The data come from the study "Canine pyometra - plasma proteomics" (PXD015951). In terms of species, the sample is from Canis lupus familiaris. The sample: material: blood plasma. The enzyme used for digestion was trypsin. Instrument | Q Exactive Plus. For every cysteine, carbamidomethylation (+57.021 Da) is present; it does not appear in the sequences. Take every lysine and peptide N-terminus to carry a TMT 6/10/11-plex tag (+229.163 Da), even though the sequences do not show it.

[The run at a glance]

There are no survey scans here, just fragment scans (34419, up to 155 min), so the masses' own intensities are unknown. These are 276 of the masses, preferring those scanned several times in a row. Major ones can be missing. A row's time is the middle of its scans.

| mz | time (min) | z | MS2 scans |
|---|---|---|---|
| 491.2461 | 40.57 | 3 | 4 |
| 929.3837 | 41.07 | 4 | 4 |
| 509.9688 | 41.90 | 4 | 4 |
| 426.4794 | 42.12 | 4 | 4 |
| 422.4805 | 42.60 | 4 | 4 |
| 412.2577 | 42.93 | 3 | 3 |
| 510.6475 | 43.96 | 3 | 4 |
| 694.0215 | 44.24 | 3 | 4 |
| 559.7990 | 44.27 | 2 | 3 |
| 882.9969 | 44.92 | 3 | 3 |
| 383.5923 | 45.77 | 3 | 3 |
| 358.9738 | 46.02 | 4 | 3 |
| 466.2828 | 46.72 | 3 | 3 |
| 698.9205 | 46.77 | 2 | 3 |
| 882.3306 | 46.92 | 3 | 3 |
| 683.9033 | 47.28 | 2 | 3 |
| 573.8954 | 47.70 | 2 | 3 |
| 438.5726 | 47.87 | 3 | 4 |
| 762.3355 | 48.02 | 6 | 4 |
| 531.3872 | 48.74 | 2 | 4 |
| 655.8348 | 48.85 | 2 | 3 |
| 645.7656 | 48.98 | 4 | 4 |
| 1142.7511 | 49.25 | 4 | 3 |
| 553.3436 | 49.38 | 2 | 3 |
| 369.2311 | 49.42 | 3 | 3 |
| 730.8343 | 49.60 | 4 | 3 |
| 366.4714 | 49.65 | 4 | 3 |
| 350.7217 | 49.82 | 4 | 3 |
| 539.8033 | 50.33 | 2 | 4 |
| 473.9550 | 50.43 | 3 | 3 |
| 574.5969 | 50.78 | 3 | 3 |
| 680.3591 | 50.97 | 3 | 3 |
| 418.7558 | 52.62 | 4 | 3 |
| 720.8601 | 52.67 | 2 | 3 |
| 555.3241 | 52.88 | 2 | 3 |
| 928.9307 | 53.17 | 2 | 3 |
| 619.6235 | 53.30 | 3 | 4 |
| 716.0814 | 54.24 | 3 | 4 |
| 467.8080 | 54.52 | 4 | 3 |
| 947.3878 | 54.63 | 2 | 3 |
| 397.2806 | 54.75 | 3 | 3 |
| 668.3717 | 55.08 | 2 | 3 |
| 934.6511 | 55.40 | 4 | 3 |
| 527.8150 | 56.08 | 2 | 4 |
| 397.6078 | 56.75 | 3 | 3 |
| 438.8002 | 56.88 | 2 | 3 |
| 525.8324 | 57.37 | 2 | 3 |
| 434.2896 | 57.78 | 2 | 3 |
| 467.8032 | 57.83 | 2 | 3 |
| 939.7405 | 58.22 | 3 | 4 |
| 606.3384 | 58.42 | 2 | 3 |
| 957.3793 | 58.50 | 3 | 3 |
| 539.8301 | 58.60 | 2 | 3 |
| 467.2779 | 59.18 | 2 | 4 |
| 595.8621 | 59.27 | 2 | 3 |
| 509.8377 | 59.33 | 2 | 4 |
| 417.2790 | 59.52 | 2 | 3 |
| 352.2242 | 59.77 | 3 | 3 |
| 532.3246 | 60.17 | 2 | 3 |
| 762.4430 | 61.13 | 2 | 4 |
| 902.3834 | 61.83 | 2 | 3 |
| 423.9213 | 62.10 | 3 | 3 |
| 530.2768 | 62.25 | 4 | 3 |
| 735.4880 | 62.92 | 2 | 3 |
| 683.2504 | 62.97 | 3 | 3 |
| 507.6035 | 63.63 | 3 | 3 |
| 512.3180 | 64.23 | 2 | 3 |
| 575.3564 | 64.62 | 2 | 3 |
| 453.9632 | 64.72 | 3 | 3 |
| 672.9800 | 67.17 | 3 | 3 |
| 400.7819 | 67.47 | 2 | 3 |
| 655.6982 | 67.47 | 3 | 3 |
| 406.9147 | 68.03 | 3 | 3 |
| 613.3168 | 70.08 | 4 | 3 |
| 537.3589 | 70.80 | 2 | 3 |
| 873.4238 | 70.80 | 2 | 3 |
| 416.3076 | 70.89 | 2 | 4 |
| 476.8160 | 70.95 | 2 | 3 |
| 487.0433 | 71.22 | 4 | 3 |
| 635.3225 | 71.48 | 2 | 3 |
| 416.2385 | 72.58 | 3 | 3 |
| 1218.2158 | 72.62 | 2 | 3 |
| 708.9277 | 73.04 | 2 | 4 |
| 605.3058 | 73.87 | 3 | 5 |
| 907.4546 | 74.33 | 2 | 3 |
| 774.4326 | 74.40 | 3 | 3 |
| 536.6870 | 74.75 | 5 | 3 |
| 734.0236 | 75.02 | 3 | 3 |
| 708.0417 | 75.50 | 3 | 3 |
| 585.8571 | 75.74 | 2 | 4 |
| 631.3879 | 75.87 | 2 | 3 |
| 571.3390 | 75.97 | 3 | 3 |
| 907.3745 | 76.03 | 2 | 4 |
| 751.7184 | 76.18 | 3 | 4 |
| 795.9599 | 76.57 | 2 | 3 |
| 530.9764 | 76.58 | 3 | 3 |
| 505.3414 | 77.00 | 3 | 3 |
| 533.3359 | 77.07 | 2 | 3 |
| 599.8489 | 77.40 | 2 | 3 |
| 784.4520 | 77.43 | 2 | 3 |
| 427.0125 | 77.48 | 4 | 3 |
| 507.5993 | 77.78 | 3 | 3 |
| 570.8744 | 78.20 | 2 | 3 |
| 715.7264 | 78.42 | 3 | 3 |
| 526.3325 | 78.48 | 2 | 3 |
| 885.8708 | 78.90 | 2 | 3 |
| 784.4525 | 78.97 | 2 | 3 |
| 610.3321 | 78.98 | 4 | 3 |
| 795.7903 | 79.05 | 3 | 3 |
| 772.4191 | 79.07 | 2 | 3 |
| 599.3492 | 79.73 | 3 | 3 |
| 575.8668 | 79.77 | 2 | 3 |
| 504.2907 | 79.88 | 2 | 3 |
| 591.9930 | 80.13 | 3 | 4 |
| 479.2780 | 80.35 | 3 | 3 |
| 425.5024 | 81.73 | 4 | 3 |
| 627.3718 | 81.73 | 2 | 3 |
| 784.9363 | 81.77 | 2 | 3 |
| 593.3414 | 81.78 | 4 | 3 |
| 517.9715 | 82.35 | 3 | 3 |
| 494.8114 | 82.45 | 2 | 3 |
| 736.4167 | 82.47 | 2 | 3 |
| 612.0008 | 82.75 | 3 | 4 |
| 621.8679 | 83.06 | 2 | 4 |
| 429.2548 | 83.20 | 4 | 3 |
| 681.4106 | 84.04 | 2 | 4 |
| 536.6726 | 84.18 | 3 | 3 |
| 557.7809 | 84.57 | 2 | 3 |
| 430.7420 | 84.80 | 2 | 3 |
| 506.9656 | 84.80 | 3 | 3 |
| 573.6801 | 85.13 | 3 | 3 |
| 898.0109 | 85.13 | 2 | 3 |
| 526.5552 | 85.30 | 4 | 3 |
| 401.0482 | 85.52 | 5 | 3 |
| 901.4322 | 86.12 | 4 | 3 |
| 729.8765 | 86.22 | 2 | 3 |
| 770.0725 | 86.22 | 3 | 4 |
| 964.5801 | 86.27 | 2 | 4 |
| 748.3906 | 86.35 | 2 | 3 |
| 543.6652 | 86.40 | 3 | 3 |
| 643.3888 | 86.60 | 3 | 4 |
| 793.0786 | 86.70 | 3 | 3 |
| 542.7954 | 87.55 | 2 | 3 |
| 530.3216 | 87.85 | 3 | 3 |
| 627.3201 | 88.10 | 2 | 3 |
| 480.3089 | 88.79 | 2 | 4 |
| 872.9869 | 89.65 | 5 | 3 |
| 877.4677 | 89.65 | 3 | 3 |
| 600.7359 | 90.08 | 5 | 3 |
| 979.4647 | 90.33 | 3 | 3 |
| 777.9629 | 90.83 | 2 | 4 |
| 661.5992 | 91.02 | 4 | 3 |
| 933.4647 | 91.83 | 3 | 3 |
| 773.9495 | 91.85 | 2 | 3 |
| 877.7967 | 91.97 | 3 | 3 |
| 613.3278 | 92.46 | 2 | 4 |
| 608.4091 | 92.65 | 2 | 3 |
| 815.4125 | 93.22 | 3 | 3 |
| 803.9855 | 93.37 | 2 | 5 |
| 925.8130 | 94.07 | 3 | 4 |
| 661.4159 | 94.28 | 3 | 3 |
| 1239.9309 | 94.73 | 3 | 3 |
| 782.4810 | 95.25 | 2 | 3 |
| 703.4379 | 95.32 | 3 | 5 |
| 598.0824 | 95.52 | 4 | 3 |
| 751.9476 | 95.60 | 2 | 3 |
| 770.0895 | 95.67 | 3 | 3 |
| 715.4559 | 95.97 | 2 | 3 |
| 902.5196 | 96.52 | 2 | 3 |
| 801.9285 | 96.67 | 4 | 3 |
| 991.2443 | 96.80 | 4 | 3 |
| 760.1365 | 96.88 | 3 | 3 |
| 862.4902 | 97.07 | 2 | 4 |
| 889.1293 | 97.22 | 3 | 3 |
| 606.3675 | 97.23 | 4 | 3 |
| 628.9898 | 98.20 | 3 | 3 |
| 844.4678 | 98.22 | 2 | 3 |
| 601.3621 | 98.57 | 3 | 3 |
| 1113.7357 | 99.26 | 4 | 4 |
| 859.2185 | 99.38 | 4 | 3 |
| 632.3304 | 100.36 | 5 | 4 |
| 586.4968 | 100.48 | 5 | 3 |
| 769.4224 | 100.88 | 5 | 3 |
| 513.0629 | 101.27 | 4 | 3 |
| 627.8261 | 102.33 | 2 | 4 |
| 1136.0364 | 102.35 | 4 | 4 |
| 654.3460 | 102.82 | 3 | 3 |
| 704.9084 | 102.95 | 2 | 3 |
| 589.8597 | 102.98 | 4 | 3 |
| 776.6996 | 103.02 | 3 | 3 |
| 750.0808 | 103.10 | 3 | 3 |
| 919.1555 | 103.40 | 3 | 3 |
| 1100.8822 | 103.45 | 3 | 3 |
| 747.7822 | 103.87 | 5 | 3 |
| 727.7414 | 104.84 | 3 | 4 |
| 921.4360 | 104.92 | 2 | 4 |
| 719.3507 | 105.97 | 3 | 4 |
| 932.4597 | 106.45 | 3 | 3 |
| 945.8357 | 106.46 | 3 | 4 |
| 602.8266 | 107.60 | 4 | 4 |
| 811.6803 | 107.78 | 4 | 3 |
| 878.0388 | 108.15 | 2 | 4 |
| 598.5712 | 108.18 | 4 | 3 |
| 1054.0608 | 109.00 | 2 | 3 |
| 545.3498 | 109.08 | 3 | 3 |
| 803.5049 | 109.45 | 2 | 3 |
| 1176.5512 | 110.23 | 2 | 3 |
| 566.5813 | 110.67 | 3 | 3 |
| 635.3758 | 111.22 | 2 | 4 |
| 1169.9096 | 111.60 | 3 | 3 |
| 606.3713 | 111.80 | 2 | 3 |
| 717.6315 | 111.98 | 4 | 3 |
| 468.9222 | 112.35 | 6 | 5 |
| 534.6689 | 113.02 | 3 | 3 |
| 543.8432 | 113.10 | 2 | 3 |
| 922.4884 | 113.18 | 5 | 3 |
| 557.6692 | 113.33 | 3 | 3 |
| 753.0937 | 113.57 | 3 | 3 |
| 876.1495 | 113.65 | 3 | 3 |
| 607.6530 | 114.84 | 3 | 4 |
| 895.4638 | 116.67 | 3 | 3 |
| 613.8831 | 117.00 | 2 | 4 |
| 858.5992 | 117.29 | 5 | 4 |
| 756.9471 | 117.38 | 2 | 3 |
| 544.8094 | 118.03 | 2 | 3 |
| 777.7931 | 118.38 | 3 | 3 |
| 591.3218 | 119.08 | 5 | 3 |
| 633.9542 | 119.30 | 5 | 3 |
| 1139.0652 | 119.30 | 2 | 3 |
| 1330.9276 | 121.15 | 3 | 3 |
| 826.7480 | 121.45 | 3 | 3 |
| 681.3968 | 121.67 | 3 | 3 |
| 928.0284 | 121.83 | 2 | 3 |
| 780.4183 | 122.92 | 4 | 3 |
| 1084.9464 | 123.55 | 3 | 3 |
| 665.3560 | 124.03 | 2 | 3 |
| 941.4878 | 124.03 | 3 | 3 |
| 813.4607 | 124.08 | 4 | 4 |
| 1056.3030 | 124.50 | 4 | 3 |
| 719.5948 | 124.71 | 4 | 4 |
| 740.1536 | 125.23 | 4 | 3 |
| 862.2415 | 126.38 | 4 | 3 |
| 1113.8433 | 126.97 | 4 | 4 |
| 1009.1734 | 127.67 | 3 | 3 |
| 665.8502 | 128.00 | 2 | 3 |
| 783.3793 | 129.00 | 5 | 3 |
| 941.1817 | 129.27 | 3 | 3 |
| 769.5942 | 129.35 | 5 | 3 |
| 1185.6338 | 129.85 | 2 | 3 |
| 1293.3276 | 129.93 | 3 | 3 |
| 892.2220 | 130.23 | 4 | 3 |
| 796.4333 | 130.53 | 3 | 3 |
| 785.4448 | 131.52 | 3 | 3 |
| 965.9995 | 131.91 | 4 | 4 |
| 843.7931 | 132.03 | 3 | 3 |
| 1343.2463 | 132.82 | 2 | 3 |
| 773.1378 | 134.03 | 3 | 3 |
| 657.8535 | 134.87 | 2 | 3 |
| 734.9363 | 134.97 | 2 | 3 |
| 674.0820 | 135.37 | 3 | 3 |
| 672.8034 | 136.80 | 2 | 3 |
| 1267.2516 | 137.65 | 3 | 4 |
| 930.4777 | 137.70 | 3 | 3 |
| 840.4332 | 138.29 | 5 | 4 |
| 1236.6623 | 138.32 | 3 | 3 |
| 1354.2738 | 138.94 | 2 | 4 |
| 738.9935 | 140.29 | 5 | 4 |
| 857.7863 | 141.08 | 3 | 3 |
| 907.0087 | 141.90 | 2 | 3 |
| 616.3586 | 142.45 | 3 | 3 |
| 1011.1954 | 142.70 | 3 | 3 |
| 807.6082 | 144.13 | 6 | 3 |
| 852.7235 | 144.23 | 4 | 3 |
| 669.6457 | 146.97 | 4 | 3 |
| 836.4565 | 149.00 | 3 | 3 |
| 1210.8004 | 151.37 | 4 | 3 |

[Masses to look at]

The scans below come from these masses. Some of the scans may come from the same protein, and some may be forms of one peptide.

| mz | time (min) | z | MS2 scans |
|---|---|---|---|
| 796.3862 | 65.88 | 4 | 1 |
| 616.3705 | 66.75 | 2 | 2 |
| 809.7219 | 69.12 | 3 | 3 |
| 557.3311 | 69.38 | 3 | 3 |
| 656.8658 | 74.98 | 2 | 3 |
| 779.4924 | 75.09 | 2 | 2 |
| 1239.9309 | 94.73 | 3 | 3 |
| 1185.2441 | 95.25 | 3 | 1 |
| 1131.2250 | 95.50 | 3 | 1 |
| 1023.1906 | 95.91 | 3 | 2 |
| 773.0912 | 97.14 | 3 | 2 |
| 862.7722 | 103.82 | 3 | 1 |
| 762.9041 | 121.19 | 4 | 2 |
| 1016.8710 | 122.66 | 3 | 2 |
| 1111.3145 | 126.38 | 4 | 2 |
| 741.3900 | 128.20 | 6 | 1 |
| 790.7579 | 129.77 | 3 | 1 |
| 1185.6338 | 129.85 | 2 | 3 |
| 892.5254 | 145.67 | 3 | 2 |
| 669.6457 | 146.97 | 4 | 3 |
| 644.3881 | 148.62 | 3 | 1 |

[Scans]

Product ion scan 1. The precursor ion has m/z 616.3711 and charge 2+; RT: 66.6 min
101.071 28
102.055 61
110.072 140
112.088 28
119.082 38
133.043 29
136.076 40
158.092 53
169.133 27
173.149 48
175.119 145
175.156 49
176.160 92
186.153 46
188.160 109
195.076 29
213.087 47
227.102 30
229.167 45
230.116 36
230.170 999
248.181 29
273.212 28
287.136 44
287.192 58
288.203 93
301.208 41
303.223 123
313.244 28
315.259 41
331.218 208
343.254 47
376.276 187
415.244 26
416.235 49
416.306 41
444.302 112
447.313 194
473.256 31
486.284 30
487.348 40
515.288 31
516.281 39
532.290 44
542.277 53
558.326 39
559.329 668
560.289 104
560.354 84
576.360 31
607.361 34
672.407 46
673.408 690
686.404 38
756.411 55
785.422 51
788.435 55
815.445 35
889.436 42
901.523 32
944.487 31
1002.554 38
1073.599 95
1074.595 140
Putative peptide: TLDPEAK [99%]
From: Complement C3 (C3, A0A8C0NYP3)
Fragment matches: 102.055 [imm. E] | 213.087 [int DP] | 227.102 [int PE] | 230.170 [whole tag] | 303.223 [a1] | 331.218 [b1] | 376.276 [y1] | 416.306 [a2] | 444.302 [b2] | 447.313 [y2] | 559.329 [b3] | 576.360 [y3] | 607.361 [prec-18^2] | 673.408 [y4] | 785.422 [b5] | 788.435 [y5] | 901.523 [y6]

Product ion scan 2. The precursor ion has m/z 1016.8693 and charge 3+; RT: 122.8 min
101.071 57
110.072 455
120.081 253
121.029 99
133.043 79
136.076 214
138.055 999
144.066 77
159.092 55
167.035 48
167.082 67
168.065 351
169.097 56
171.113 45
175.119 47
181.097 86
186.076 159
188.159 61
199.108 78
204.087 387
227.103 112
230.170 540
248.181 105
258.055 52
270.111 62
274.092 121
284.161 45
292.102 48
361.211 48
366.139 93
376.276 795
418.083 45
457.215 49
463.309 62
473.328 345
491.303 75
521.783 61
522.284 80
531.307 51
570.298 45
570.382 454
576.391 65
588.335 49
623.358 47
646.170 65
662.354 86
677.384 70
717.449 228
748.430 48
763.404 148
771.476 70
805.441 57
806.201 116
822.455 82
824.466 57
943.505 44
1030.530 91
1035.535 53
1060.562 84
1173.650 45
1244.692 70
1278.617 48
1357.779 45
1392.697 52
Putative peptide: MIGMTPTVIALHYLDQTEQWDK [99%]
From: Complement C3 (C3, A0A8C0NYP3)
Fragment matches: 101.071 [imm. Q] | 110.072 [imm. H] | 136.076 [imm. Y] | 159.092 [imm. W] | 230.170 [whole tag] | 361.211 [b1] | 376.276 [y1] | 491.303 [y2] | 662.354 [b4] | 677.384 [y3] | 763.404 [b5] | 805.441 [y4] | 943.505 [b15^2] | 1035.535 [y6] | 1060.562 [b8] | 1173.650 [b9] | 1244.692 [b10] | 1278.617 [y8] | 1357.779 [b11]

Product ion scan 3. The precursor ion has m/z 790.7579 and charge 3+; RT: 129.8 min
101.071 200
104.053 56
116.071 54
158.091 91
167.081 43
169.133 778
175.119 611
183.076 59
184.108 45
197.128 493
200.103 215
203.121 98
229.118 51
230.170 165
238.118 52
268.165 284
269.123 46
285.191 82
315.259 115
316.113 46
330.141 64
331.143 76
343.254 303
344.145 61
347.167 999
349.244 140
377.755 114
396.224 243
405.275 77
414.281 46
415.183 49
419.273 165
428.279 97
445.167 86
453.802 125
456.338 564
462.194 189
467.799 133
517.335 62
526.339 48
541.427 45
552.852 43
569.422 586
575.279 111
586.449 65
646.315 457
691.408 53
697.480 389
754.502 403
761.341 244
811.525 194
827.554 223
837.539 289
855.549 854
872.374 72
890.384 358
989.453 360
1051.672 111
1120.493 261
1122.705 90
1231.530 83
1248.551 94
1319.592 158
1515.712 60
Putative peptide: ILLQGTPVAQMVEDAIDGDR [99%]
From: Complement C3 (C3, A0A8C0NYP3)
Fragment matches: 101.071 [imm. Q] | 104.053 [imm. M] | 158.091 [y1-17] | 169.133 [int PV-28] | 175.119 [y1] | 197.128 [int PV] | 200.103 [int AQ] | 229.118 [int VE] | 230.170 [whole tag] | 268.165 [int PVA] | 315.259 [a1] | 316.113 [int EDA] | 330.141 [y3-17] | 331.143 [int AQM] | 343.254 [b1] | 344.145 [int VED] | 347.167 [y3] | 396.224 [int PVAQ] | 415.183 [int VEDA] | 445.167 [y4-17] | 456.338 [b2] | 462.194 [y4] | 541.427 [a3] | 569.422 [b3] | 575.279 [y5] | 646.315 [y6] | 697.480 [b4] | 754.502 [b5] | 761.341 [y7] | 827.554 [a6] | 837.539 [b6-18] | 855.549 [b6] | 872.374 [y8-18] | 890.384 [y8] | 989.453 [y9] | 1051.672 [b8] | 1120.493 [y10] | 1122.705 [b9] | 1231.530 [y11-17] | 1248.551 [y11] | 1319.592 [y12] | 1515.712 [y14]

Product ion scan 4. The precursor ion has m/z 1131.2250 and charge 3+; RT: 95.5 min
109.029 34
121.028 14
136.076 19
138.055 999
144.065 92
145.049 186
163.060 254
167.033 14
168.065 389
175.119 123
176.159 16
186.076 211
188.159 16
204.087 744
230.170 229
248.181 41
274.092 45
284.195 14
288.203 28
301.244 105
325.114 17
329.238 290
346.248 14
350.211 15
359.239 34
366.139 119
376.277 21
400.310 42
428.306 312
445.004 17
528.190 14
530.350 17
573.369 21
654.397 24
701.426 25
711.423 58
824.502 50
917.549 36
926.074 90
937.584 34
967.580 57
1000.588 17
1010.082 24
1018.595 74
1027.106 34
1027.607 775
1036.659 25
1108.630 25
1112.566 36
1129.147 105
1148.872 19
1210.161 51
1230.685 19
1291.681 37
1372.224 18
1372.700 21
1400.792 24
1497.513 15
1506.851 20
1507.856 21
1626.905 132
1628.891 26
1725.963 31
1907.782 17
Putative peptide: VVPEGILVN(HexNAc2Hex7)QTLAIR [90%]
From: Complement C3 (C3, A0A8C0NYP3)
Fragment matches: 138.055 [ox HexNAc fragment] | 144.065 [ox HexNAc fragment] | 168.065 [ox HexNAc-2H2O] | 175.119 [y1] | 186.076 [ox HexNAc-H2O] | 204.087 [ox HexNAc] | 230.170 [whole tag] | 284.195 [int GIL] | 288.203 [y2] | 301.244 [a1] | 329.238 [b1] | 359.239 [y3] | 366.139 [ox HexHexNAc] | 400.310 [a2] | 428.306 [b2] | 528.190 [ox Hex2HexNAc] | 573.369 [y5] | 654.397 [b4] | 701.426 [y6] | 711.423 [b5] | 824.502 [b6] | 926.074 [Y0^2] | 937.584 [b7] | 1027.607 [y9] | 1036.659 [b8] | 1129.147 [Y2^2] | 1210.161 [Y3^2] | 1372.224 [Y5^2]

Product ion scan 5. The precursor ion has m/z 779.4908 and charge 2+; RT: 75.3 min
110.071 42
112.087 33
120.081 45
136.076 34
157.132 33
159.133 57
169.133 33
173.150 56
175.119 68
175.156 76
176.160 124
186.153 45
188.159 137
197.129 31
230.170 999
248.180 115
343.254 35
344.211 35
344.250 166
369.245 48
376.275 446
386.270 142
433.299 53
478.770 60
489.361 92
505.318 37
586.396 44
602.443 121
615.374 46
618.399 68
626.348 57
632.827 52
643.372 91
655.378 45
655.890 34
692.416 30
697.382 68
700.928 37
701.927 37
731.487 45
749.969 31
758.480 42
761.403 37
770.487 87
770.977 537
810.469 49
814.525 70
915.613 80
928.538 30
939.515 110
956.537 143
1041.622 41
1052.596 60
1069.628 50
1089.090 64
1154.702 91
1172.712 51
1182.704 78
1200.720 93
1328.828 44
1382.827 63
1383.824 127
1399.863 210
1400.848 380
Putative peptide: RQEALELIK [99%]
From: Complement C3 (C3, A0A8C0NYP3)
Fragment matches: 112.087 [imm. R-17] | 230.170 [whole tag] | 376.275 [y1] | 386.270 [b1] | 478.770 [b6^2] | 489.361 [y2] | 602.443 [y3] | 615.374 [a3] | 626.348 [b3-17] | 643.372 [b3] | 697.382 [b4-17] | 731.487 [y4] | 770.487 [prec-18^2] | 770.977 [prec-17^2] | 810.469 [b5-17] | 915.613 [y6] | 928.538 [a6] | 939.515 [b6-17] | 956.537 [b6] | 1041.622 [a7] | 1052.596 [b7-17] | 1069.628 [b7] | 1154.702 [y8-18] | 1172.712 [y8] | 1182.704 [b8]

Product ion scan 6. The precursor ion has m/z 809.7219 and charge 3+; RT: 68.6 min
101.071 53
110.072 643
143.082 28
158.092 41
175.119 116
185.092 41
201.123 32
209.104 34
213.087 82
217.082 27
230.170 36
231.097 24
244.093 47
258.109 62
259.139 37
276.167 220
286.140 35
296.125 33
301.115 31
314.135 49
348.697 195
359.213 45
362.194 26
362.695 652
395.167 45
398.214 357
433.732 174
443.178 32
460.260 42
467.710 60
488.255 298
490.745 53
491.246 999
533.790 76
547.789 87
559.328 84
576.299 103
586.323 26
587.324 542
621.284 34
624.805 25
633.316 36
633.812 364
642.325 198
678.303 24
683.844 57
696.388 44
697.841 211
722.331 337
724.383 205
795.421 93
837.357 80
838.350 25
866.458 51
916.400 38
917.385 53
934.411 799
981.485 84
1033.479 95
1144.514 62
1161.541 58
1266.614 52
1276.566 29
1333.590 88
Putative peptide: EEVHAADLGDQVPDTESETR [99%]
From: Complement C3 (C3, A0A8C0NYP3)
Fragment matches: 101.071 [imm. Q] | 110.072 [imm. H] | 143.082 [int AA] | 158.092 [y1-17] | 175.119 [y1] | 185.092 [int PD-28] | 209.104 [int HA] | 213.087 [int PD] | 217.082 [int DT] | 230.170 [whole tag] | 231.097 [int TE] | 244.093 [int DQ] | 258.109 [int AAD] | 259.139 [y2-17] | 276.167 [y2] | 286.140 [int DLG] | 296.125 [int PDT-18] | 301.115 [int GDQ] | 314.135 [int PDT] | 359.213 [b1] | 362.695 [b4^2] | 395.167 [int HAAD] | 398.214 [b5^2] | 433.732 [b6^2] | 443.178 [int PDTE] | 460.260 [a2] | 467.710 [y8^2] | 488.255 [b2] | 491.246 [b7^2] | 547.789 [b8^2] | 559.328 [a3] | 576.299 [b9^2] | 587.324 [b3] | 621.284 [y5] | 624.805 [b10-18^2] | 633.812 [b10^2] | 696.388 [a4] | 697.841 [b11^2] | 722.331 [y6] | 724.383 [b4] | 795.421 [b5] | 837.357 [y7] | 866.458 [b6] | 916.400 [y8-18] | 917.385 [y8-17] | 934.411 [y8] | 981.485 [b7] | 1033.479 [y9] | 1144.514 [y10-17] | 1161.541 [y10] | 1266.614 [b10] | 1276.566 [y11] | 1333.590 [y12]

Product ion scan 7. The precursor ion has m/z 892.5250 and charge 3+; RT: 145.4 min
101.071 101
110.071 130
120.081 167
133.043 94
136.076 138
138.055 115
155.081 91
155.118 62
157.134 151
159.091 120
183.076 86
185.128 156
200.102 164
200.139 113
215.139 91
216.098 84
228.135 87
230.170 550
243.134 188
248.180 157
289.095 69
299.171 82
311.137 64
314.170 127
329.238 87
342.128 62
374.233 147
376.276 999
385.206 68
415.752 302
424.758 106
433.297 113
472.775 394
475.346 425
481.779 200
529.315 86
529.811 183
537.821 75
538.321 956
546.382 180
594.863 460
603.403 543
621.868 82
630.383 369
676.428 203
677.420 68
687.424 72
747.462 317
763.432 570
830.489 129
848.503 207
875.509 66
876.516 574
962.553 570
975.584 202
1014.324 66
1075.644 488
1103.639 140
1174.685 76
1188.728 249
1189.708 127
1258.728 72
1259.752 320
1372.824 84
Putative peptide: VFSLATNLIAIEAQVLCGAVK [99%]
From: Complement C3 (C3, A0A8C0NYP3)
Fragment matches: 101.071 [imm. Q] | 120.081 [imm. F] | 133.043 [imm. C(cam)] | 157.134 [int LA-28] | 185.128 [int LA] | 200.102 [int AQ] | 200.139 [int NL-28] | 215.139 [int IE-28] | 216.098 [int TN] | 228.135 [int NL] | 230.170 [whole tag] | 243.134 [int IE] | 289.095 [int CGA] | 299.171 [int AQV] | 314.170 [int AIE] | 329.238 [b1] | 376.276 [y1] | 385.206 [int AIEA] | 475.346 [y2] | 546.382 [y3] | 603.403 [y4] | 676.428 [b4] | 747.462 [b5] | 763.432 [y5] | 830.489 [b6-18] | 848.503 [b6] | 876.516 [y6] | 962.553 [b7] | 975.584 [y7] | 1075.644 [b8] | 1103.639 [y8] | 1174.685 [y9] | 1188.728 [b9] | 1259.752 [b10] | 1372.824 [b11]

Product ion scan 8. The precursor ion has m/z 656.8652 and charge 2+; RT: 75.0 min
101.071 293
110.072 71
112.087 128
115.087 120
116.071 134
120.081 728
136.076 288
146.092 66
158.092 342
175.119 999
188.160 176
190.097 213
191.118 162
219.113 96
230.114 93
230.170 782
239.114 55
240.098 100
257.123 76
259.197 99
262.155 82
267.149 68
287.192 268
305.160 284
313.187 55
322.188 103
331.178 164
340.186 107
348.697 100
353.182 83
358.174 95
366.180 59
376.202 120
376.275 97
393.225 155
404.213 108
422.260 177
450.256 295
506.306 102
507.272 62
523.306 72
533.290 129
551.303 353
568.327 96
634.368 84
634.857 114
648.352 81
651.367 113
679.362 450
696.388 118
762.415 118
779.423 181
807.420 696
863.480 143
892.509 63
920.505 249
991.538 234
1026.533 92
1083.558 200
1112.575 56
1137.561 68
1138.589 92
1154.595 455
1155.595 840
Putative peptide: GYTQQLAFR [99%]
From: Complement C3 (C3, A0A8C0NYP3)
Fragment matches: 101.071 [imm. Q] | 112.087 [imm. R-17] | 120.081 [imm. F] | 136.076 [imm. Y] | 158.092 [y1-17] | 175.119 [y1] | 191.118 [int AF-28] | 219.113 [int AF] | 230.114 [int TQ] | 230.170 [whole tag] | 257.123 [int QQ] | 259.197 [a1] | 287.192 [b1] | 305.160 [y2-17] | 313.187 [int QLA] | 322.188 [y2] | 358.174 [int TQQ] | 376.202 [y3-17] | 393.225 [y3] | 422.260 [a2] | 450.256 [b2] | 506.306 [y4] | 523.306 [a3] | 533.290 [b3-18] | 551.303 [b3] | 634.368 [y5] | 648.352 [prec-17^2] | 651.367 [a4] | 679.362 [b4] | 779.423 [a5] | 807.420 [b5] | 863.480 [y7] | 892.509 [a6] | 920.505 [b6] | 991.538 [b7] | 1026.533 [y8]

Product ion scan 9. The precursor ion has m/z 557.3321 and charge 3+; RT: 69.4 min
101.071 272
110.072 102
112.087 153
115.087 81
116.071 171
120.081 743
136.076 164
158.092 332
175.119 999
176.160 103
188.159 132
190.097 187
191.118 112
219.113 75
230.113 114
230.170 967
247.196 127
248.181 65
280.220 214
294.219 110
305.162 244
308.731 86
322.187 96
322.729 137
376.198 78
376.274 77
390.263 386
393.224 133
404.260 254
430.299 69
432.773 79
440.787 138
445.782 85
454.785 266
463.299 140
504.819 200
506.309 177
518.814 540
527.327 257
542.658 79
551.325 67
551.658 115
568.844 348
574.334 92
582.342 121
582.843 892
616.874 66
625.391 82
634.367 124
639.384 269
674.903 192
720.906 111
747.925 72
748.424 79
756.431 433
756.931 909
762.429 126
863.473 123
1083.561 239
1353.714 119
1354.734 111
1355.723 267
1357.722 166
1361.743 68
Relative to scan 8, this peptide measures about 357.26 Da heavier. The peaks in common include that scan's y1, y2, y3, y4, y5 and y7.
Putative peptide: KGYTQQLAFR [99%]
From: Complement C3 (C3, A0A8C0NYP3)
Fragment matches: 101.071 [imm. Q] | 112.087 [imm. R-17] | 120.081 [imm. F] | 136.076 [imm. Y] | 158.092 [y1-17] | 175.119 [y1] | 191.118 [int AF-28] | 219.113 [int AF] | 230.113 [int TQ] | 230.170 [whole tag] | 294.219 [b1^2] | 305.162 [y2-17] | 322.187 [y2] | 322.729 [b2^2] | 376.198 [y3-17] | 393.224 [y3] | 404.260 [b3^2] | 445.782 [b4-18^2] | 454.785 [b4^2] | 506.309 [y4] | 518.814 [b5^2] | 551.325 [prec-18^3] | 551.658 [prec-17^3] | 574.334 [b6-17^2] | 582.843 [b6^2] | 634.367 [y5] | 639.384 [b7^2] | 674.903 [b8^2] | 762.429 [y6] | 863.473 [y7] | 1083.561 [y9]

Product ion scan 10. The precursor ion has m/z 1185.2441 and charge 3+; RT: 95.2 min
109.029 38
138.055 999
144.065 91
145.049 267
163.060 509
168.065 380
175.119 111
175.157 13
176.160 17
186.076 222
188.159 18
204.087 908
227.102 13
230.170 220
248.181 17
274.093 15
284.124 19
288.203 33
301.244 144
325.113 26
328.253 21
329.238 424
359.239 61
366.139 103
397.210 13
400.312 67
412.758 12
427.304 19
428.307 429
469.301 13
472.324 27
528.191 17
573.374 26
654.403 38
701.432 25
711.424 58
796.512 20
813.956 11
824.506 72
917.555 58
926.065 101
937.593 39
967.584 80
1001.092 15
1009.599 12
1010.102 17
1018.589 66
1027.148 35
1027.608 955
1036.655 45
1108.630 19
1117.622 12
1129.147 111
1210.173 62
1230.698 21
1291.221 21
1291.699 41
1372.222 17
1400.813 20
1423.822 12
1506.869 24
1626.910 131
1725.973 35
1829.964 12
Putative peptide: VVPEGILVN(HexNAc2Hex8)QTLAIR [90%]
From: Complement C3 (C3, A0A8C0NYP3)
Fragment matches: 138.055 [ox HexNAc fragment] | 144.065 [ox HexNAc fragment] | 168.065 [ox HexNAc-2H2O] | 175.119 [y1] | 186.076 [ox HexNAc-H2O] | 204.087 [ox HexNAc] | 227.102 [int PE] | 230.170 [whole tag] | 284.124 [int PEG] | 288.203 [y2] | 301.244 [a1] | 329.238 [b1] | 359.239 [y3] | 366.139 [ox HexHexNAc] | 397.210 [int PEGI] | 400.312 [a2] | 428.307 [b2] | 472.324 [y4] | 528.191 [ox Hex2HexNAc] | 573.374 [y5] | 654.403 [b4] | 701.432 [y6] | 711.424 [b5] | 796.512 [a6] | 824.506 [b6] | 926.065 [Y0^2] | 937.593 [b7] | 1036.655 [b8] | 1129.147 [Y2^2] | 1210.173 [Y3^2] | 1372.222 [Y5^2] | 1423.822 [y13]

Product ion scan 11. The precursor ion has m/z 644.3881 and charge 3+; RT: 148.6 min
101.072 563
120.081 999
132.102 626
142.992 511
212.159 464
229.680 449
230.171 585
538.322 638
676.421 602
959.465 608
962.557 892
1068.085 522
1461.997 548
Relative to scan 7, the neutral mass is about 744.41 Da lighter. Recurring here: scan 7's b4 and b7. Shifted by that mass: scan 7's y6 to 132.102 (y1 here).
Putative peptide: VFSLATNLIAIEAQVL [60%]
From: Complement C3 (C3, A0A8C0NYP3), if the peptide is right
Fragment matches: 101.072 [imm. Q] | 120.081 [imm. F] | 132.102 [y1] | 230.171 [whole tag] | 676.421 [b4] | 962.557 [b7]

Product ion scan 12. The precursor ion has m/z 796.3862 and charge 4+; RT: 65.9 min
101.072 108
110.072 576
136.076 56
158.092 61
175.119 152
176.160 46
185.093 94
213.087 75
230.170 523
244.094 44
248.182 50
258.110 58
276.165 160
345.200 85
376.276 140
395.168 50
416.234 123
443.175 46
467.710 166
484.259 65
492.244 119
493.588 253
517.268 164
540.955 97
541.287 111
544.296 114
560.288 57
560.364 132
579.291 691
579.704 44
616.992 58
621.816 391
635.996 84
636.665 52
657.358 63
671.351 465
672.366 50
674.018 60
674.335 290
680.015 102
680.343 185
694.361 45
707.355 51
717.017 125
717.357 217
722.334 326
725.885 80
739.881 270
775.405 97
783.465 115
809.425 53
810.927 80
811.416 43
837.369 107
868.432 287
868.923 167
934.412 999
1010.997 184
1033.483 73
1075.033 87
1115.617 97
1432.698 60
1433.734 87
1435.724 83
Putative peptide: GQEGVQREEVHAADLGDQVPDTESETR isolated at M+1 [98%]
From: Complement C3 (C3, A0A8C0NYP3)
Fragment matches: 101.072 [imm. Q] | 110.072 [imm. H] | 158.092 [y1-17] | 175.119 [y1] | 185.093 [int PD-28] | 213.087 [int PD] | 230.170 [whole tag] | 244.094 [int DQ] | 258.110 [int QE] | 276.165 [y2] | 395.168 [int HAAD] | 443.175 [int PDTE] | 467.710 [y8^2] | 484.259 [b7-17^2] | 492.244 [y4] | 493.588 [b11^3] | 517.268 [b12^3] | 540.955 [b13^3] | 541.287 [b13^3 13C] | 544.296 [b3] | 579.291 [b14^3] | 616.992 [b15^3] | 621.816 [b9^2] | 635.996 [b16^3] | 671.351 [b10^2] | 674.335 [b17^3] | 717.017 [b18^3] | 717.357 [b18^3 13C] | 722.334 [y6] | 739.881 [b11^2] | 775.405 [b12^2] | 810.927 [b13^2] | 811.416 [b6-17] | 837.369 [y7] | 868.432 [b14^2] | 934.412 [y8] | 1010.997 [b17^2] | 1033.483 [y9] | 1075.033 [b18^2]

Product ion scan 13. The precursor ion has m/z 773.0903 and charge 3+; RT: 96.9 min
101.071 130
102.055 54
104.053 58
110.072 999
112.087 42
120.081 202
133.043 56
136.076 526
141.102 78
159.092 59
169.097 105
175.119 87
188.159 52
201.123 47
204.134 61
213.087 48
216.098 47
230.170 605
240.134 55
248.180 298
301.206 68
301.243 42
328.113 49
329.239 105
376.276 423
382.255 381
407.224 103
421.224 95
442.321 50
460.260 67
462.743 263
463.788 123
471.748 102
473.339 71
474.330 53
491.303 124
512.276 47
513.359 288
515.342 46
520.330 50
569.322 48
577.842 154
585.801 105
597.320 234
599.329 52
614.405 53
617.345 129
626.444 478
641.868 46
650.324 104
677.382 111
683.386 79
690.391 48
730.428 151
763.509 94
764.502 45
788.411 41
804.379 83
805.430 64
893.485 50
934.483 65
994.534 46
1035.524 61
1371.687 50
Compared with scan 2, the neutral mass is about 731.34 Da lighter. Recurring here: scan 2's y1, y2, y3 and y6. Shifted by that mass, divided by the ion's charge: that scan's b9 to 442.321 (b2 here), b10 to 513.359 (b3 here), b11 to 626.444 (b4 here), b15^2 to 577.842 (b8^2 here).
Putative peptide: VIALHYLDQTEQWDK [99%]
From: Complement C3 (C3, A0A8C0NYP3)
Fragment matches: 101.071 [imm. Q] | 102.055 [imm. E] | 110.072 [imm. H] | 136.076 [imm. Y] | 159.092 [imm. W] | 230.170 [whole tag] | 301.243 [a1] | 329.239 [b1] | 376.276 [y1] | 382.255 [b5^2] | 442.321 [b2] | 463.788 [b6^2] | 491.303 [y2] | 513.359 [b3] | 520.330 [b7^2] | 577.842 [b8^2] | 626.444 [b4] | 641.868 [b9^2] | 677.382 [y3] | 683.386 [b10-18^2] | 763.509 [b5] | 788.411 [y4-17] | 934.483 [y5] | 1035.524 [y6]

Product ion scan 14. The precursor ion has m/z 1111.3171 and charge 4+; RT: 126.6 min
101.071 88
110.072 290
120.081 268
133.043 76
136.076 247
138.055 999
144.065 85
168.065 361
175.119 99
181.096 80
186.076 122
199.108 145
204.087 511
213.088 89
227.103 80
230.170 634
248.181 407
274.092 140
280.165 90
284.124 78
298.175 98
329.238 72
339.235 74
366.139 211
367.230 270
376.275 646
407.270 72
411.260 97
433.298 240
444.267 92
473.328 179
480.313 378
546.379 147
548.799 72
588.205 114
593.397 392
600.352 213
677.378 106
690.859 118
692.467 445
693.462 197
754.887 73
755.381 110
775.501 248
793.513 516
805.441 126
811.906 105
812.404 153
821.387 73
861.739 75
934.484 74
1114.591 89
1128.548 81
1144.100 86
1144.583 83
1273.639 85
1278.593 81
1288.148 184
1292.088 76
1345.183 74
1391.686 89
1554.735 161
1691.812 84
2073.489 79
Putative peptide: HLIVTPSGCGEQNMIGMTPTVIALHYLDQTEQWDK isolated at M+1 [60%] / HLIVTPSGCGEQN(deam)MIGMTPTVIALHYLDQTEQWDK [30%] / HLIVTPSGCGEQ(deam)NMIGMTPTVIALHYLDQTEQWDK [10%]
From: Complement C3 (C3, A0A8C0NYP3)
Fragment matches for the first candidate: 101.071 [imm. Q] | 110.072 [imm. H] | 133.043 [imm. C(cam)] | 136.076 [imm. Y] | 230.170 [whole tag] | 280.165 [int VTP-18] | 298.175 [int VTP] | 339.235 [a1] | 367.230 [b1] | 376.275 [y1] | 411.260 [int IVTP] | 480.313 [b2] | 588.205 [int PSGCGE] | 593.397 [b3] | 677.378 [y3] | 690.859 [b11^2] | 692.467 [b4] | 754.887 [b12^2] | 775.501 [b5-18] | 793.513 [b5] | 805.441 [y4] | 811.906 [b13^2] | 812.404 [b13^2 13C] | 934.484 [y5] | 1278.593 [y8] | 1288.148 [y20^2] | 1391.686 [y9] | 1554.735 [y10] | 1691.812 [y11]

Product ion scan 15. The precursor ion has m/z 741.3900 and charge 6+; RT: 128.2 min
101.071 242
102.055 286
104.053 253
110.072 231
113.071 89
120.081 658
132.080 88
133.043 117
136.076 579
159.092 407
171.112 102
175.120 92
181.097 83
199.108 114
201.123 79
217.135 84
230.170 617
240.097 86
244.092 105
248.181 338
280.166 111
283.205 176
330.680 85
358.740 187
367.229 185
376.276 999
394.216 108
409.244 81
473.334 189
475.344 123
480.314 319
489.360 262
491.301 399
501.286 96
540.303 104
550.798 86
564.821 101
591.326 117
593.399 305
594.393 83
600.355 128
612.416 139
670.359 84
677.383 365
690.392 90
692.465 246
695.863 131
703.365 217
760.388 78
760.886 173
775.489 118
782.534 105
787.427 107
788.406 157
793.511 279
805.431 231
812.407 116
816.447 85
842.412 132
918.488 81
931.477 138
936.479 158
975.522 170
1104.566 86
Putative peptide: HLIVTPSGCGEQN(deam)MIGMTPTVIALHYLDQTEQWDK isolated at M+1 [40%] / HLIVTPSGCGEQNMIGMTPTVIALHYLDQTEQWDK isolated at M+2 [40%] / HLIVTPSGCGEQ(deam)NMIGMTPTVIALHYLDQTEQWDK isolated at M+1 [10%]
From: Complement C3 (C3, A0A8C0NYP3)
Fragment matches for the first candidate: 101.071 [imm. Q] | 102.055 [imm. E] | 104.053 [imm. M] | 110.072 [imm. H] | 133.043 [imm. C(cam)] | 136.076 [imm. Y] | 159.092 [imm. W] | 171.112 [int IG] | 181.097 [int TP-18] | 199.108 [int TP] | 201.123 [int VT] | 230.170 [whole tag] | 244.092 [int QN(deam)] | 330.680 [y3-17^2] | 367.229 [b1] | 376.276 [y1] | 394.216 [y4-18^2] | 480.314 [b2] | 491.301 [y2] | 593.399 [b3] | 677.383 [y3] | 692.465 [b4] | 787.427 [y4-18] | 788.406 [y4-17] | 793.511 [b5] | 805.431 [y4] | 812.407 [b13^2]

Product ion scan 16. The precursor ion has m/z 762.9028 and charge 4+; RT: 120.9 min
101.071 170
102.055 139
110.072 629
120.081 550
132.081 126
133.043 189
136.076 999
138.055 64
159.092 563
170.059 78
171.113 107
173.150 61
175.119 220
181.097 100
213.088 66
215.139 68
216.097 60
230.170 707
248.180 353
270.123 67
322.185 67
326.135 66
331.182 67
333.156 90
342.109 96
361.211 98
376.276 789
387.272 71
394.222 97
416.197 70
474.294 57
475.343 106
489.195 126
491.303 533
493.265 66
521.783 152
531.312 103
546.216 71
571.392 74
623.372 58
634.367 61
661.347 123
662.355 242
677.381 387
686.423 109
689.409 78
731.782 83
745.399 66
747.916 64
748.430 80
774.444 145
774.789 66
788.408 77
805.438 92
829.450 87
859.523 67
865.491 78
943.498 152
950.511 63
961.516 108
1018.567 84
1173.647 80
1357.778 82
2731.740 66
Same neutral mass as scan 2, at another charge, but 2 min earlier. Recurring here: that scan's b4, b9, b11, b15^2, y1, y2, y3 and y4.
Putative peptide: MIGMTPTVIALHYLDQTEQWDK [99%]
From: Complement C3 (C3, A0A8C0NYP3)
Fragment matches: 101.071 [imm. Q] | 102.055 [imm. E] | 110.072 [imm. H] | 136.076 [imm. Y] | 159.092 [imm. W] | 171.113 [int IG] | 230.170 [whole tag] | 322.185 [int ALH] | 361.211 [b1] | 376.276 [y1] | 394.222 [y4-18^2] | 474.294 [b2] | 491.303 [y2] | 531.312 [b3] | 662.355 [b4] | 677.381 [y3] | 745.399 [b5-18] | 747.916 [b12^2] | 788.408 [y4-17] | 805.438 [y4] | 829.450 [b13^2] | 943.498 [b15^2] | 961.516 [b7] | 1173.647 [b9] | 1357.778 [b11]

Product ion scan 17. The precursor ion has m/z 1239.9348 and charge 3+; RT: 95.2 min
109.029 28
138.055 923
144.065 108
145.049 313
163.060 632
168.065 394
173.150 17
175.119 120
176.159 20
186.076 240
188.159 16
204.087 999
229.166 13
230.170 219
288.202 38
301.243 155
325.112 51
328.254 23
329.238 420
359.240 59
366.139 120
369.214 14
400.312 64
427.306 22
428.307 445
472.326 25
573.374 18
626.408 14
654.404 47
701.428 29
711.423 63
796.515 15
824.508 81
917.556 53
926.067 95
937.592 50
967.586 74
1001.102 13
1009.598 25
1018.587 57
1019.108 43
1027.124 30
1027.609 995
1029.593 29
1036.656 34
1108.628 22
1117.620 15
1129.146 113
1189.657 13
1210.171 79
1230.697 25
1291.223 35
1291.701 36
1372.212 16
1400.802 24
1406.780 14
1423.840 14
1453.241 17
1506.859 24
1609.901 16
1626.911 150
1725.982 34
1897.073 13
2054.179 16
Putative peptide: VVPEGILVNQTLAIR plus an N-glycan near 1867 Da; its composition is open [90%]
From: Complement C3 (C3, A0A8C0NYP3)
Fragment matches: 138.055 [ox HexNAc fragment] | 144.065 [ox HexNAc fragment] | 168.065 [ox HexNAc-2H2O] | 175.119 [y1] | 186.076 [ox HexNAc-H2O] | 204.087 [ox HexNAc] | 230.170 [whole tag] | 288.202 [y2] | 301.243 [a1] | 329.238 [b1] | 359.240 [y3] | 366.139 [ox HexHexNAc] | 400.312 [a2] | 428.307 [b2] | 472.326 [y4] | 573.374 [y5] | 626.408 [a4] | 654.404 [b4] | 701.428 [y6] | 711.423 [b5] | 796.515 [a6] | 824.508 [b6] | 926.067 [Y0^2] | 937.592 [b7] | 1009.598 [y9-18] | 1027.609 [y9] | 1036.656 [b8] | 1129.146 [Y2^2] | 1210.171 [Y3^2] | 1291.223 [Y4^2] | 1372.212 [Y5^2] | 1406.780 [y13-17] | 1423.840 [y13] | 2054.179 [Y1]

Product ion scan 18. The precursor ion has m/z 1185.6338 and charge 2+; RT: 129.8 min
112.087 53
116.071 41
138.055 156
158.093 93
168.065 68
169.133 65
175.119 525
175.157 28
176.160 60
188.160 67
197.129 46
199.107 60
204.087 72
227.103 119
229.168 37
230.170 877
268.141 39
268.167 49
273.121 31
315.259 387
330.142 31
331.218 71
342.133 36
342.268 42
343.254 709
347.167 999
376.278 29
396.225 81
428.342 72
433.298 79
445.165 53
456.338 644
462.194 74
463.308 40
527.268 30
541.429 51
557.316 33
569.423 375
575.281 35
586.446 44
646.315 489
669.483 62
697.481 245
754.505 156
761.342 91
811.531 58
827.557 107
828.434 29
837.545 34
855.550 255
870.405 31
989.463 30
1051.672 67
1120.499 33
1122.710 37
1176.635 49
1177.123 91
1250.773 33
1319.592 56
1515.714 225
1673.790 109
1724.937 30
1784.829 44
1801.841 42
Same neutral mass as scan 3, at another charge and at about the same time. Shared peaks include scan 3's y4, y5, y6, y7, y9, y10, y12 and y14.
Putative peptide: ILLQGTPVAQMVEDAIDGDR [99%]
From: Complement C3 (C3, A0A8C0NYP3)
Fragment matches: 112.087 [imm. R-17] | 158.093 [y1-17] | 169.133 [int PV-28] | 175.119 [y1] | 197.129 [int PV] | 199.107 [int TP] | 230.170 [whole tag] | 268.167 [int PVA] | 273.121 [y2-17] | 315.259 [a1] | 330.142 [y3-17] | 343.254 [b1] | 347.167 [y3] | 396.225 [int PVAQ] | 428.342 [a2] | 445.165 [y4-17] | 456.338 [b2] | 462.194 [y4] | 527.268 [int PVAQM] | 541.429 [a3] | 569.423 [b3] | 575.281 [y5] | 646.315 [y6] | 669.483 [a4] | 697.481 [b4] | 754.505 [b5] | 761.342 [y7] | 827.557 [a6] | 837.545 [b6-18] | 855.550 [b6] | 989.463 [y9] | 1051.672 [b8] | 1120.499 [y10] | 1122.710 [b9] | 1176.635 [prec-18^2] | 1177.123 [prec-17^2] | 1250.773 [b10] | 1319.592 [y12] | 1515.714 [y14] | 1673.790 [y16] | 1724.937 [b14] | 1784.829 [y17-17] | 1801.841 [y17]

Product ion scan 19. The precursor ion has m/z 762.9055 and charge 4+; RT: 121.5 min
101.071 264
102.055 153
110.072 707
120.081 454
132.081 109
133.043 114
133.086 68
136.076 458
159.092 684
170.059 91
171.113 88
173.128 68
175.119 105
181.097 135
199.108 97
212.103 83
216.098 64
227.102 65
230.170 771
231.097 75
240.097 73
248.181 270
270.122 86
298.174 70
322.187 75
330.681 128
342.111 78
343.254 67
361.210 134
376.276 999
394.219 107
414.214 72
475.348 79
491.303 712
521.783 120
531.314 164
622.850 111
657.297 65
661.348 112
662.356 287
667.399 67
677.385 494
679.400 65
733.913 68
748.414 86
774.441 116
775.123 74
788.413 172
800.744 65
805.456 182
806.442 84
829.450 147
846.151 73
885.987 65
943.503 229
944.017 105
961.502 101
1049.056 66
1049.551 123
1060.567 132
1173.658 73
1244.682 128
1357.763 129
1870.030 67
The same neutral mass as scan 2, in a different charge state. Recurring here: scan 2's b9, b10, b11, b15^2, y1, y2, y3 and y4.
Putative peptide: MIGMTPTVIALHYLDQTEQWDK [99%]
From: Complement C3 (C3, A0A8C0NYP3)
Fragment matches: 101.071 [imm. Q] | 102.055 [imm. E] | 110.072 [imm. H] | 136.076 [imm. Y] | 159.092 [imm. W] | 171.113 [int IG] | 181.097 [int TP-18] | 199.108 [int TP] | 230.170 [whole tag] | 231.097 [int TE] | 298.174 [int PTV] | 322.187 [int ALH] | 330.681 [y3-17^2] | 361.210 [b1] | 376.276 [y1] | 394.219 [y4-18^2] | 414.214 [int LHY] | 491.303 [y2] | 531.314 [b3] | 662.356 [b4] | 677.385 [y3] | 788.413 [y4-17] | 805.456 [y4] | 829.450 [b13^2] | 885.987 [b14^2] | 943.503 [b15^2] | 961.502 [b7] | 1049.056 [b17-18^2] | 1049.551 [b17-17^2] | 1060.567 [b8] | 1173.658 [b9] | 1244.682 [b10] | 1357.763 [b11]

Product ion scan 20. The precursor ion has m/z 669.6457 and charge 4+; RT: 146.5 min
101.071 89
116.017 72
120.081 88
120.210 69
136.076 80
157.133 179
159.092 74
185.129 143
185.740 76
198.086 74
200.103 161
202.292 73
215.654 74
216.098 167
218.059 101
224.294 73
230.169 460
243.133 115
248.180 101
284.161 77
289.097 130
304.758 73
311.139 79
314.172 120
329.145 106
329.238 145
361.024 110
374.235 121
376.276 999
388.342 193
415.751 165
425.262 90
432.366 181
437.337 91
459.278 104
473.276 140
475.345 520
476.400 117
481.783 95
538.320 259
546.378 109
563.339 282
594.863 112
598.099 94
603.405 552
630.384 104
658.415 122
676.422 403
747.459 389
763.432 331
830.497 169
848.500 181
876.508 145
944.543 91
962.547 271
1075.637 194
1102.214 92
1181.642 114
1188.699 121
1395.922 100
The same neutral mass as scan 7, in a different charge state. The peaks in common include scan 7's b7, b8, y1, y2, y3, y4, y5 and y6.
Putative peptide: VFSLATNLIAIEAQVLCGAVK [99%]
From: Complement C3 (C3, A0A8C0NYP3)
Fragment matches: 101.071 [imm. Q] | 120.081 [imm. F] | 157.133 [int LA-28] | 185.129 [int LA] | 198.086 [int TN-18] | 200.103 [int AQ] | 216.098 [int TN] | 218.059 [int CG] | 230.169 [whole tag] | 243.133 [int IE] | 289.097 [int CGA] | 314.172 [int AIE] | 329.145 [int EAQ] | 329.238 [b1] | 376.276 [y1] | 475.345 [y2] | 546.378 [y3] | 563.339 [b3] | 603.405 [y4] | 658.415 [b4-18] | 676.422 [b4] | 747.459 [b5] | 763.432 [y5] | 830.497 [b6-18] | 848.500 [b6] | 876.508 [y6] | 944.543 [b7-18] | 962.547 [b7] | 1075.637 [b8] | 1188.699 [b9]

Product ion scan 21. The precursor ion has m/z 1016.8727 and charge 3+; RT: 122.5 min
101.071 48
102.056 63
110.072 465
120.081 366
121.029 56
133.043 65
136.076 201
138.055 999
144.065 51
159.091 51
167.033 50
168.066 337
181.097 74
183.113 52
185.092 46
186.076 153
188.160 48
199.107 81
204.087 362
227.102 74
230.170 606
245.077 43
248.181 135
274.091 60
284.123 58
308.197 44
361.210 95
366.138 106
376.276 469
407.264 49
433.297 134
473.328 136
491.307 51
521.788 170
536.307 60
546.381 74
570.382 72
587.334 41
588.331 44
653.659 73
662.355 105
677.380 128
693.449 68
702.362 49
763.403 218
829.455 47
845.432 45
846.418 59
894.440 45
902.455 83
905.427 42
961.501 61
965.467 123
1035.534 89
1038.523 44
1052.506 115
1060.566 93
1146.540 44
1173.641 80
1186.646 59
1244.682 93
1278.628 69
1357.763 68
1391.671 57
The same neutral mass as scan 19, in a different charge state. Shared peaks include that scan's b8, b9, b10, b11, b13^2, y1, y2 and y3.
Putative peptide: MIGMTPTVIALHYLDQTEQWDK [99%]
From: Complement C3 (C3, A0A8C0NYP3)
Fragment matches: 101.071 [imm. Q] | 102.056 [imm. E] | 110.072 [imm. H] | 136.076 [imm. Y] | 159.091 [imm. W] | 230.170 [whole tag] | 361.210 [b1] | 376.276 [y1] | 491.307 [y2] | 662.355 [b4] | 677.380 [y3] | 763.403 [b5] | 829.455 [b13^2] | 846.418 [y11^2] | 894.440 [y12-17^2] | 961.501 [b7] | 1035.534 [y6] | 1060.566 [b8] | 1173.641 [b9] | 1244.682 [b10] | 1278.628 [y8] | 1357.763 [b11]

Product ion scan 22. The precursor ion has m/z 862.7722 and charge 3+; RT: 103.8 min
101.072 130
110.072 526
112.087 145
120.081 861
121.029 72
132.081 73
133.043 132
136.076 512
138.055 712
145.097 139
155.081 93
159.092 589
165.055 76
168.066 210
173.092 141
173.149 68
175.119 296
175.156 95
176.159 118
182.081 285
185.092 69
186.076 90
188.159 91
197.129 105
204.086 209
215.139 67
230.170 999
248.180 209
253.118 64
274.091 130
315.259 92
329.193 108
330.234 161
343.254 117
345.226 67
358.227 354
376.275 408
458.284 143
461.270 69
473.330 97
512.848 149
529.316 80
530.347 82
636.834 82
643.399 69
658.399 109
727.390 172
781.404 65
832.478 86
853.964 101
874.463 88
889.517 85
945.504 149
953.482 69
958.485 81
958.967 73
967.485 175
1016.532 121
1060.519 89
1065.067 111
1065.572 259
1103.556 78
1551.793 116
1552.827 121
Putative peptide: QPNSAFAAFQNRPSSTWLTAY [99%]
From: Complement C3 (C3, A0A8C0NYP3)
Fragment matches: 101.072 [imm. Q] | 112.087 [imm. R-17] | 120.081 [imm. F] | 136.076 [imm. Y] | 159.092 [imm. W] | 182.081 [y1] | 230.170 [whole tag] | 253.118 [y2] | 330.234 [a1] | 358.227 [b1] | 727.390 [b5] | 781.404 [b12^2] | 874.463 [b6] | 945.504 [b7] | 958.485 [b16-18^2] | 958.967 [b16-17^2] | 967.485 [b16^2] | 1016.532 [b8] | 1060.519 [b17^2]

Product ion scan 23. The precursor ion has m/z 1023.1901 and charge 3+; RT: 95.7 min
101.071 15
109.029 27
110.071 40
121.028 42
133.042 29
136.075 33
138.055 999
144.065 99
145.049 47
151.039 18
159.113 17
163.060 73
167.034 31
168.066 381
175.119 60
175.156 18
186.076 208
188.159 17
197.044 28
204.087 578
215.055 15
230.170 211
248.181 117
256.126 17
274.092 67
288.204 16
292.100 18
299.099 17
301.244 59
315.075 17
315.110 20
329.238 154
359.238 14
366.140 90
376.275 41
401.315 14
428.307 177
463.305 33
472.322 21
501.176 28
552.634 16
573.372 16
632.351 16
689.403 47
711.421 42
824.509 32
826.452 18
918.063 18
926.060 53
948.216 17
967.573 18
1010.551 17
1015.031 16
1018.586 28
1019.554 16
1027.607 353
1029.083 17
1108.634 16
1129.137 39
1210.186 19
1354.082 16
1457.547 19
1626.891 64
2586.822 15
Putative peptide: VVPEGILVNQTLAIR, glycosylated (about 1216 Da of glycan, composition uncertain) [90%]
From: Complement C3 (C3, A0A8C0NYP3)
Fragment matches: 101.071 [imm. Q] | 138.055 [ox HexNAc fragment] | 144.065 [ox HexNAc fragment] | 168.066 [ox HexNAc-2H2O] | 175.119 [y1] | 186.076 [ox HexNAc-H2O] | 204.087 [ox HexNAc] | 230.170 [whole tag] | 288.204 [y2] | 301.244 [a1] | 329.238 [b1] | 359.238 [y3] | 366.140 [ox HexHexNAc] | 428.307 [b2] | 472.322 [y4] | 573.372 [y5] | 711.421 [b5] | 824.509 [b6] | 926.060 [Y0^2] | 1129.137 [Y2^2] | 1210.186 [Y3^2]

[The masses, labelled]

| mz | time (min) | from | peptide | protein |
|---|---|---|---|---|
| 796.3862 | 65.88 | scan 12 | GQEGVQREEVHAADLGDQVPDTESETR isolated at M+1 | Complement C3 (A0A8C0NYP3) |
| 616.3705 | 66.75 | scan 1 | TLDPEAK | Complement C3 (A0A8C0NYP3) |
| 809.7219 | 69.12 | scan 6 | EEVHAADLGDQVPDTESETR | Complement C3 (A0A8C0NYP3) |
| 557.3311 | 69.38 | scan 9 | KGYTQQLAFR | Complement C3 (A0A8C0NYP3) |
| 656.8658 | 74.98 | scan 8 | GYTQQLAFR | Complement C3 (A0A8C0NYP3) |
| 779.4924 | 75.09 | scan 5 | RQEALELIK | Complement C3 (A0A8C0NYP3) |
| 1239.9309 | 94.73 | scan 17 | VVPEGILVNQTLAIR plus an N-glycan near 1867 Da; its composition is open | Complement C3 (A0A8C0NYP3) |
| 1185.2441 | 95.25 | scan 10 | VVPEGILVN(HexNAc2Hex8)QTLAIR | Complement C3 (A0A8C0NYP3) |
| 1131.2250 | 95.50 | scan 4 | VVPEGILVN(HexNAc2Hex7)QTLAIR | Complement C3 (A0A8C0NYP3) |
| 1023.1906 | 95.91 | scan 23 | VVPEGILVNQTLAIR carrying about 1216 Da of N-glycan of unsettled composition | Complement C3 (A0A8C0NYP3) |
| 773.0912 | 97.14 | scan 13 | VIALHYLDQTEQWDK | Complement C3 (A0A8C0NYP3) |
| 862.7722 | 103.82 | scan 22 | QPNSAFAAFQNRPSSTWLTAY | Complement C3 (A0A8C0NYP3) |
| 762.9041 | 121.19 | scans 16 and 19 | MIGMTPTVIALHYLDQTEQWDK | Complement C3 (A0A8C0NYP3) |
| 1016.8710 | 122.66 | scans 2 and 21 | MIGMTPTVIALHYLDQTEQWDK | Complement C3 (A0A8C0NYP3) |
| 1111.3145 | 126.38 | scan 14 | HLIVTPSGCGEQNMIGMTPTVIALHYLDQTEQWDK isolated at M+1 (uncertain) | Complement C3 (A0A8C0NYP3) |
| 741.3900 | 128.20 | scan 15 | HLIVTPSGCGEQN(deam)MIGMTPTVIALHYLDQTEQWDK isolated at M+1 (uncertain) | Complement C3 (A0A8C0NYP3) |
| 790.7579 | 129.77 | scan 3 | ILLQGTPVAQMVEDAIDGDR | Complement C3 (A0A8C0NYP3) |
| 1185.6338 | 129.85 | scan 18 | ILLQGTPVAQMVEDAIDGDR | Complement C3 (A0A8C0NYP3) |
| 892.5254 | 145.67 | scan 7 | VFSLATNLIAIEAQVLCGAVK | Complement C3 (A0A8C0NYP3) |
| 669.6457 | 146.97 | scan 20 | VFSLATNLIAIEAQVLCGAVK | Complement C3 (A0A8C0NYP3) |
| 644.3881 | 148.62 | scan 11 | VFSLATNLIAIEAQVL (uncertain) | Complement C3 (A0A8C0NYP3), if the peptide is right |

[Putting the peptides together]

- Scans 1, 2, 3, 4, 5, 6, 7, 8, 9, 10, 12, 13, 14, 15, 16, 17, 18, 19, 20, 21, 22 and 23: 13 peptides of Complement C3 (C3, A0A8C0NYP3). These scans cover residues 981-1049, 1052-1086, 1092-1131 and 1135-1155 of its 1713 residues. Scan 11 may belong here too.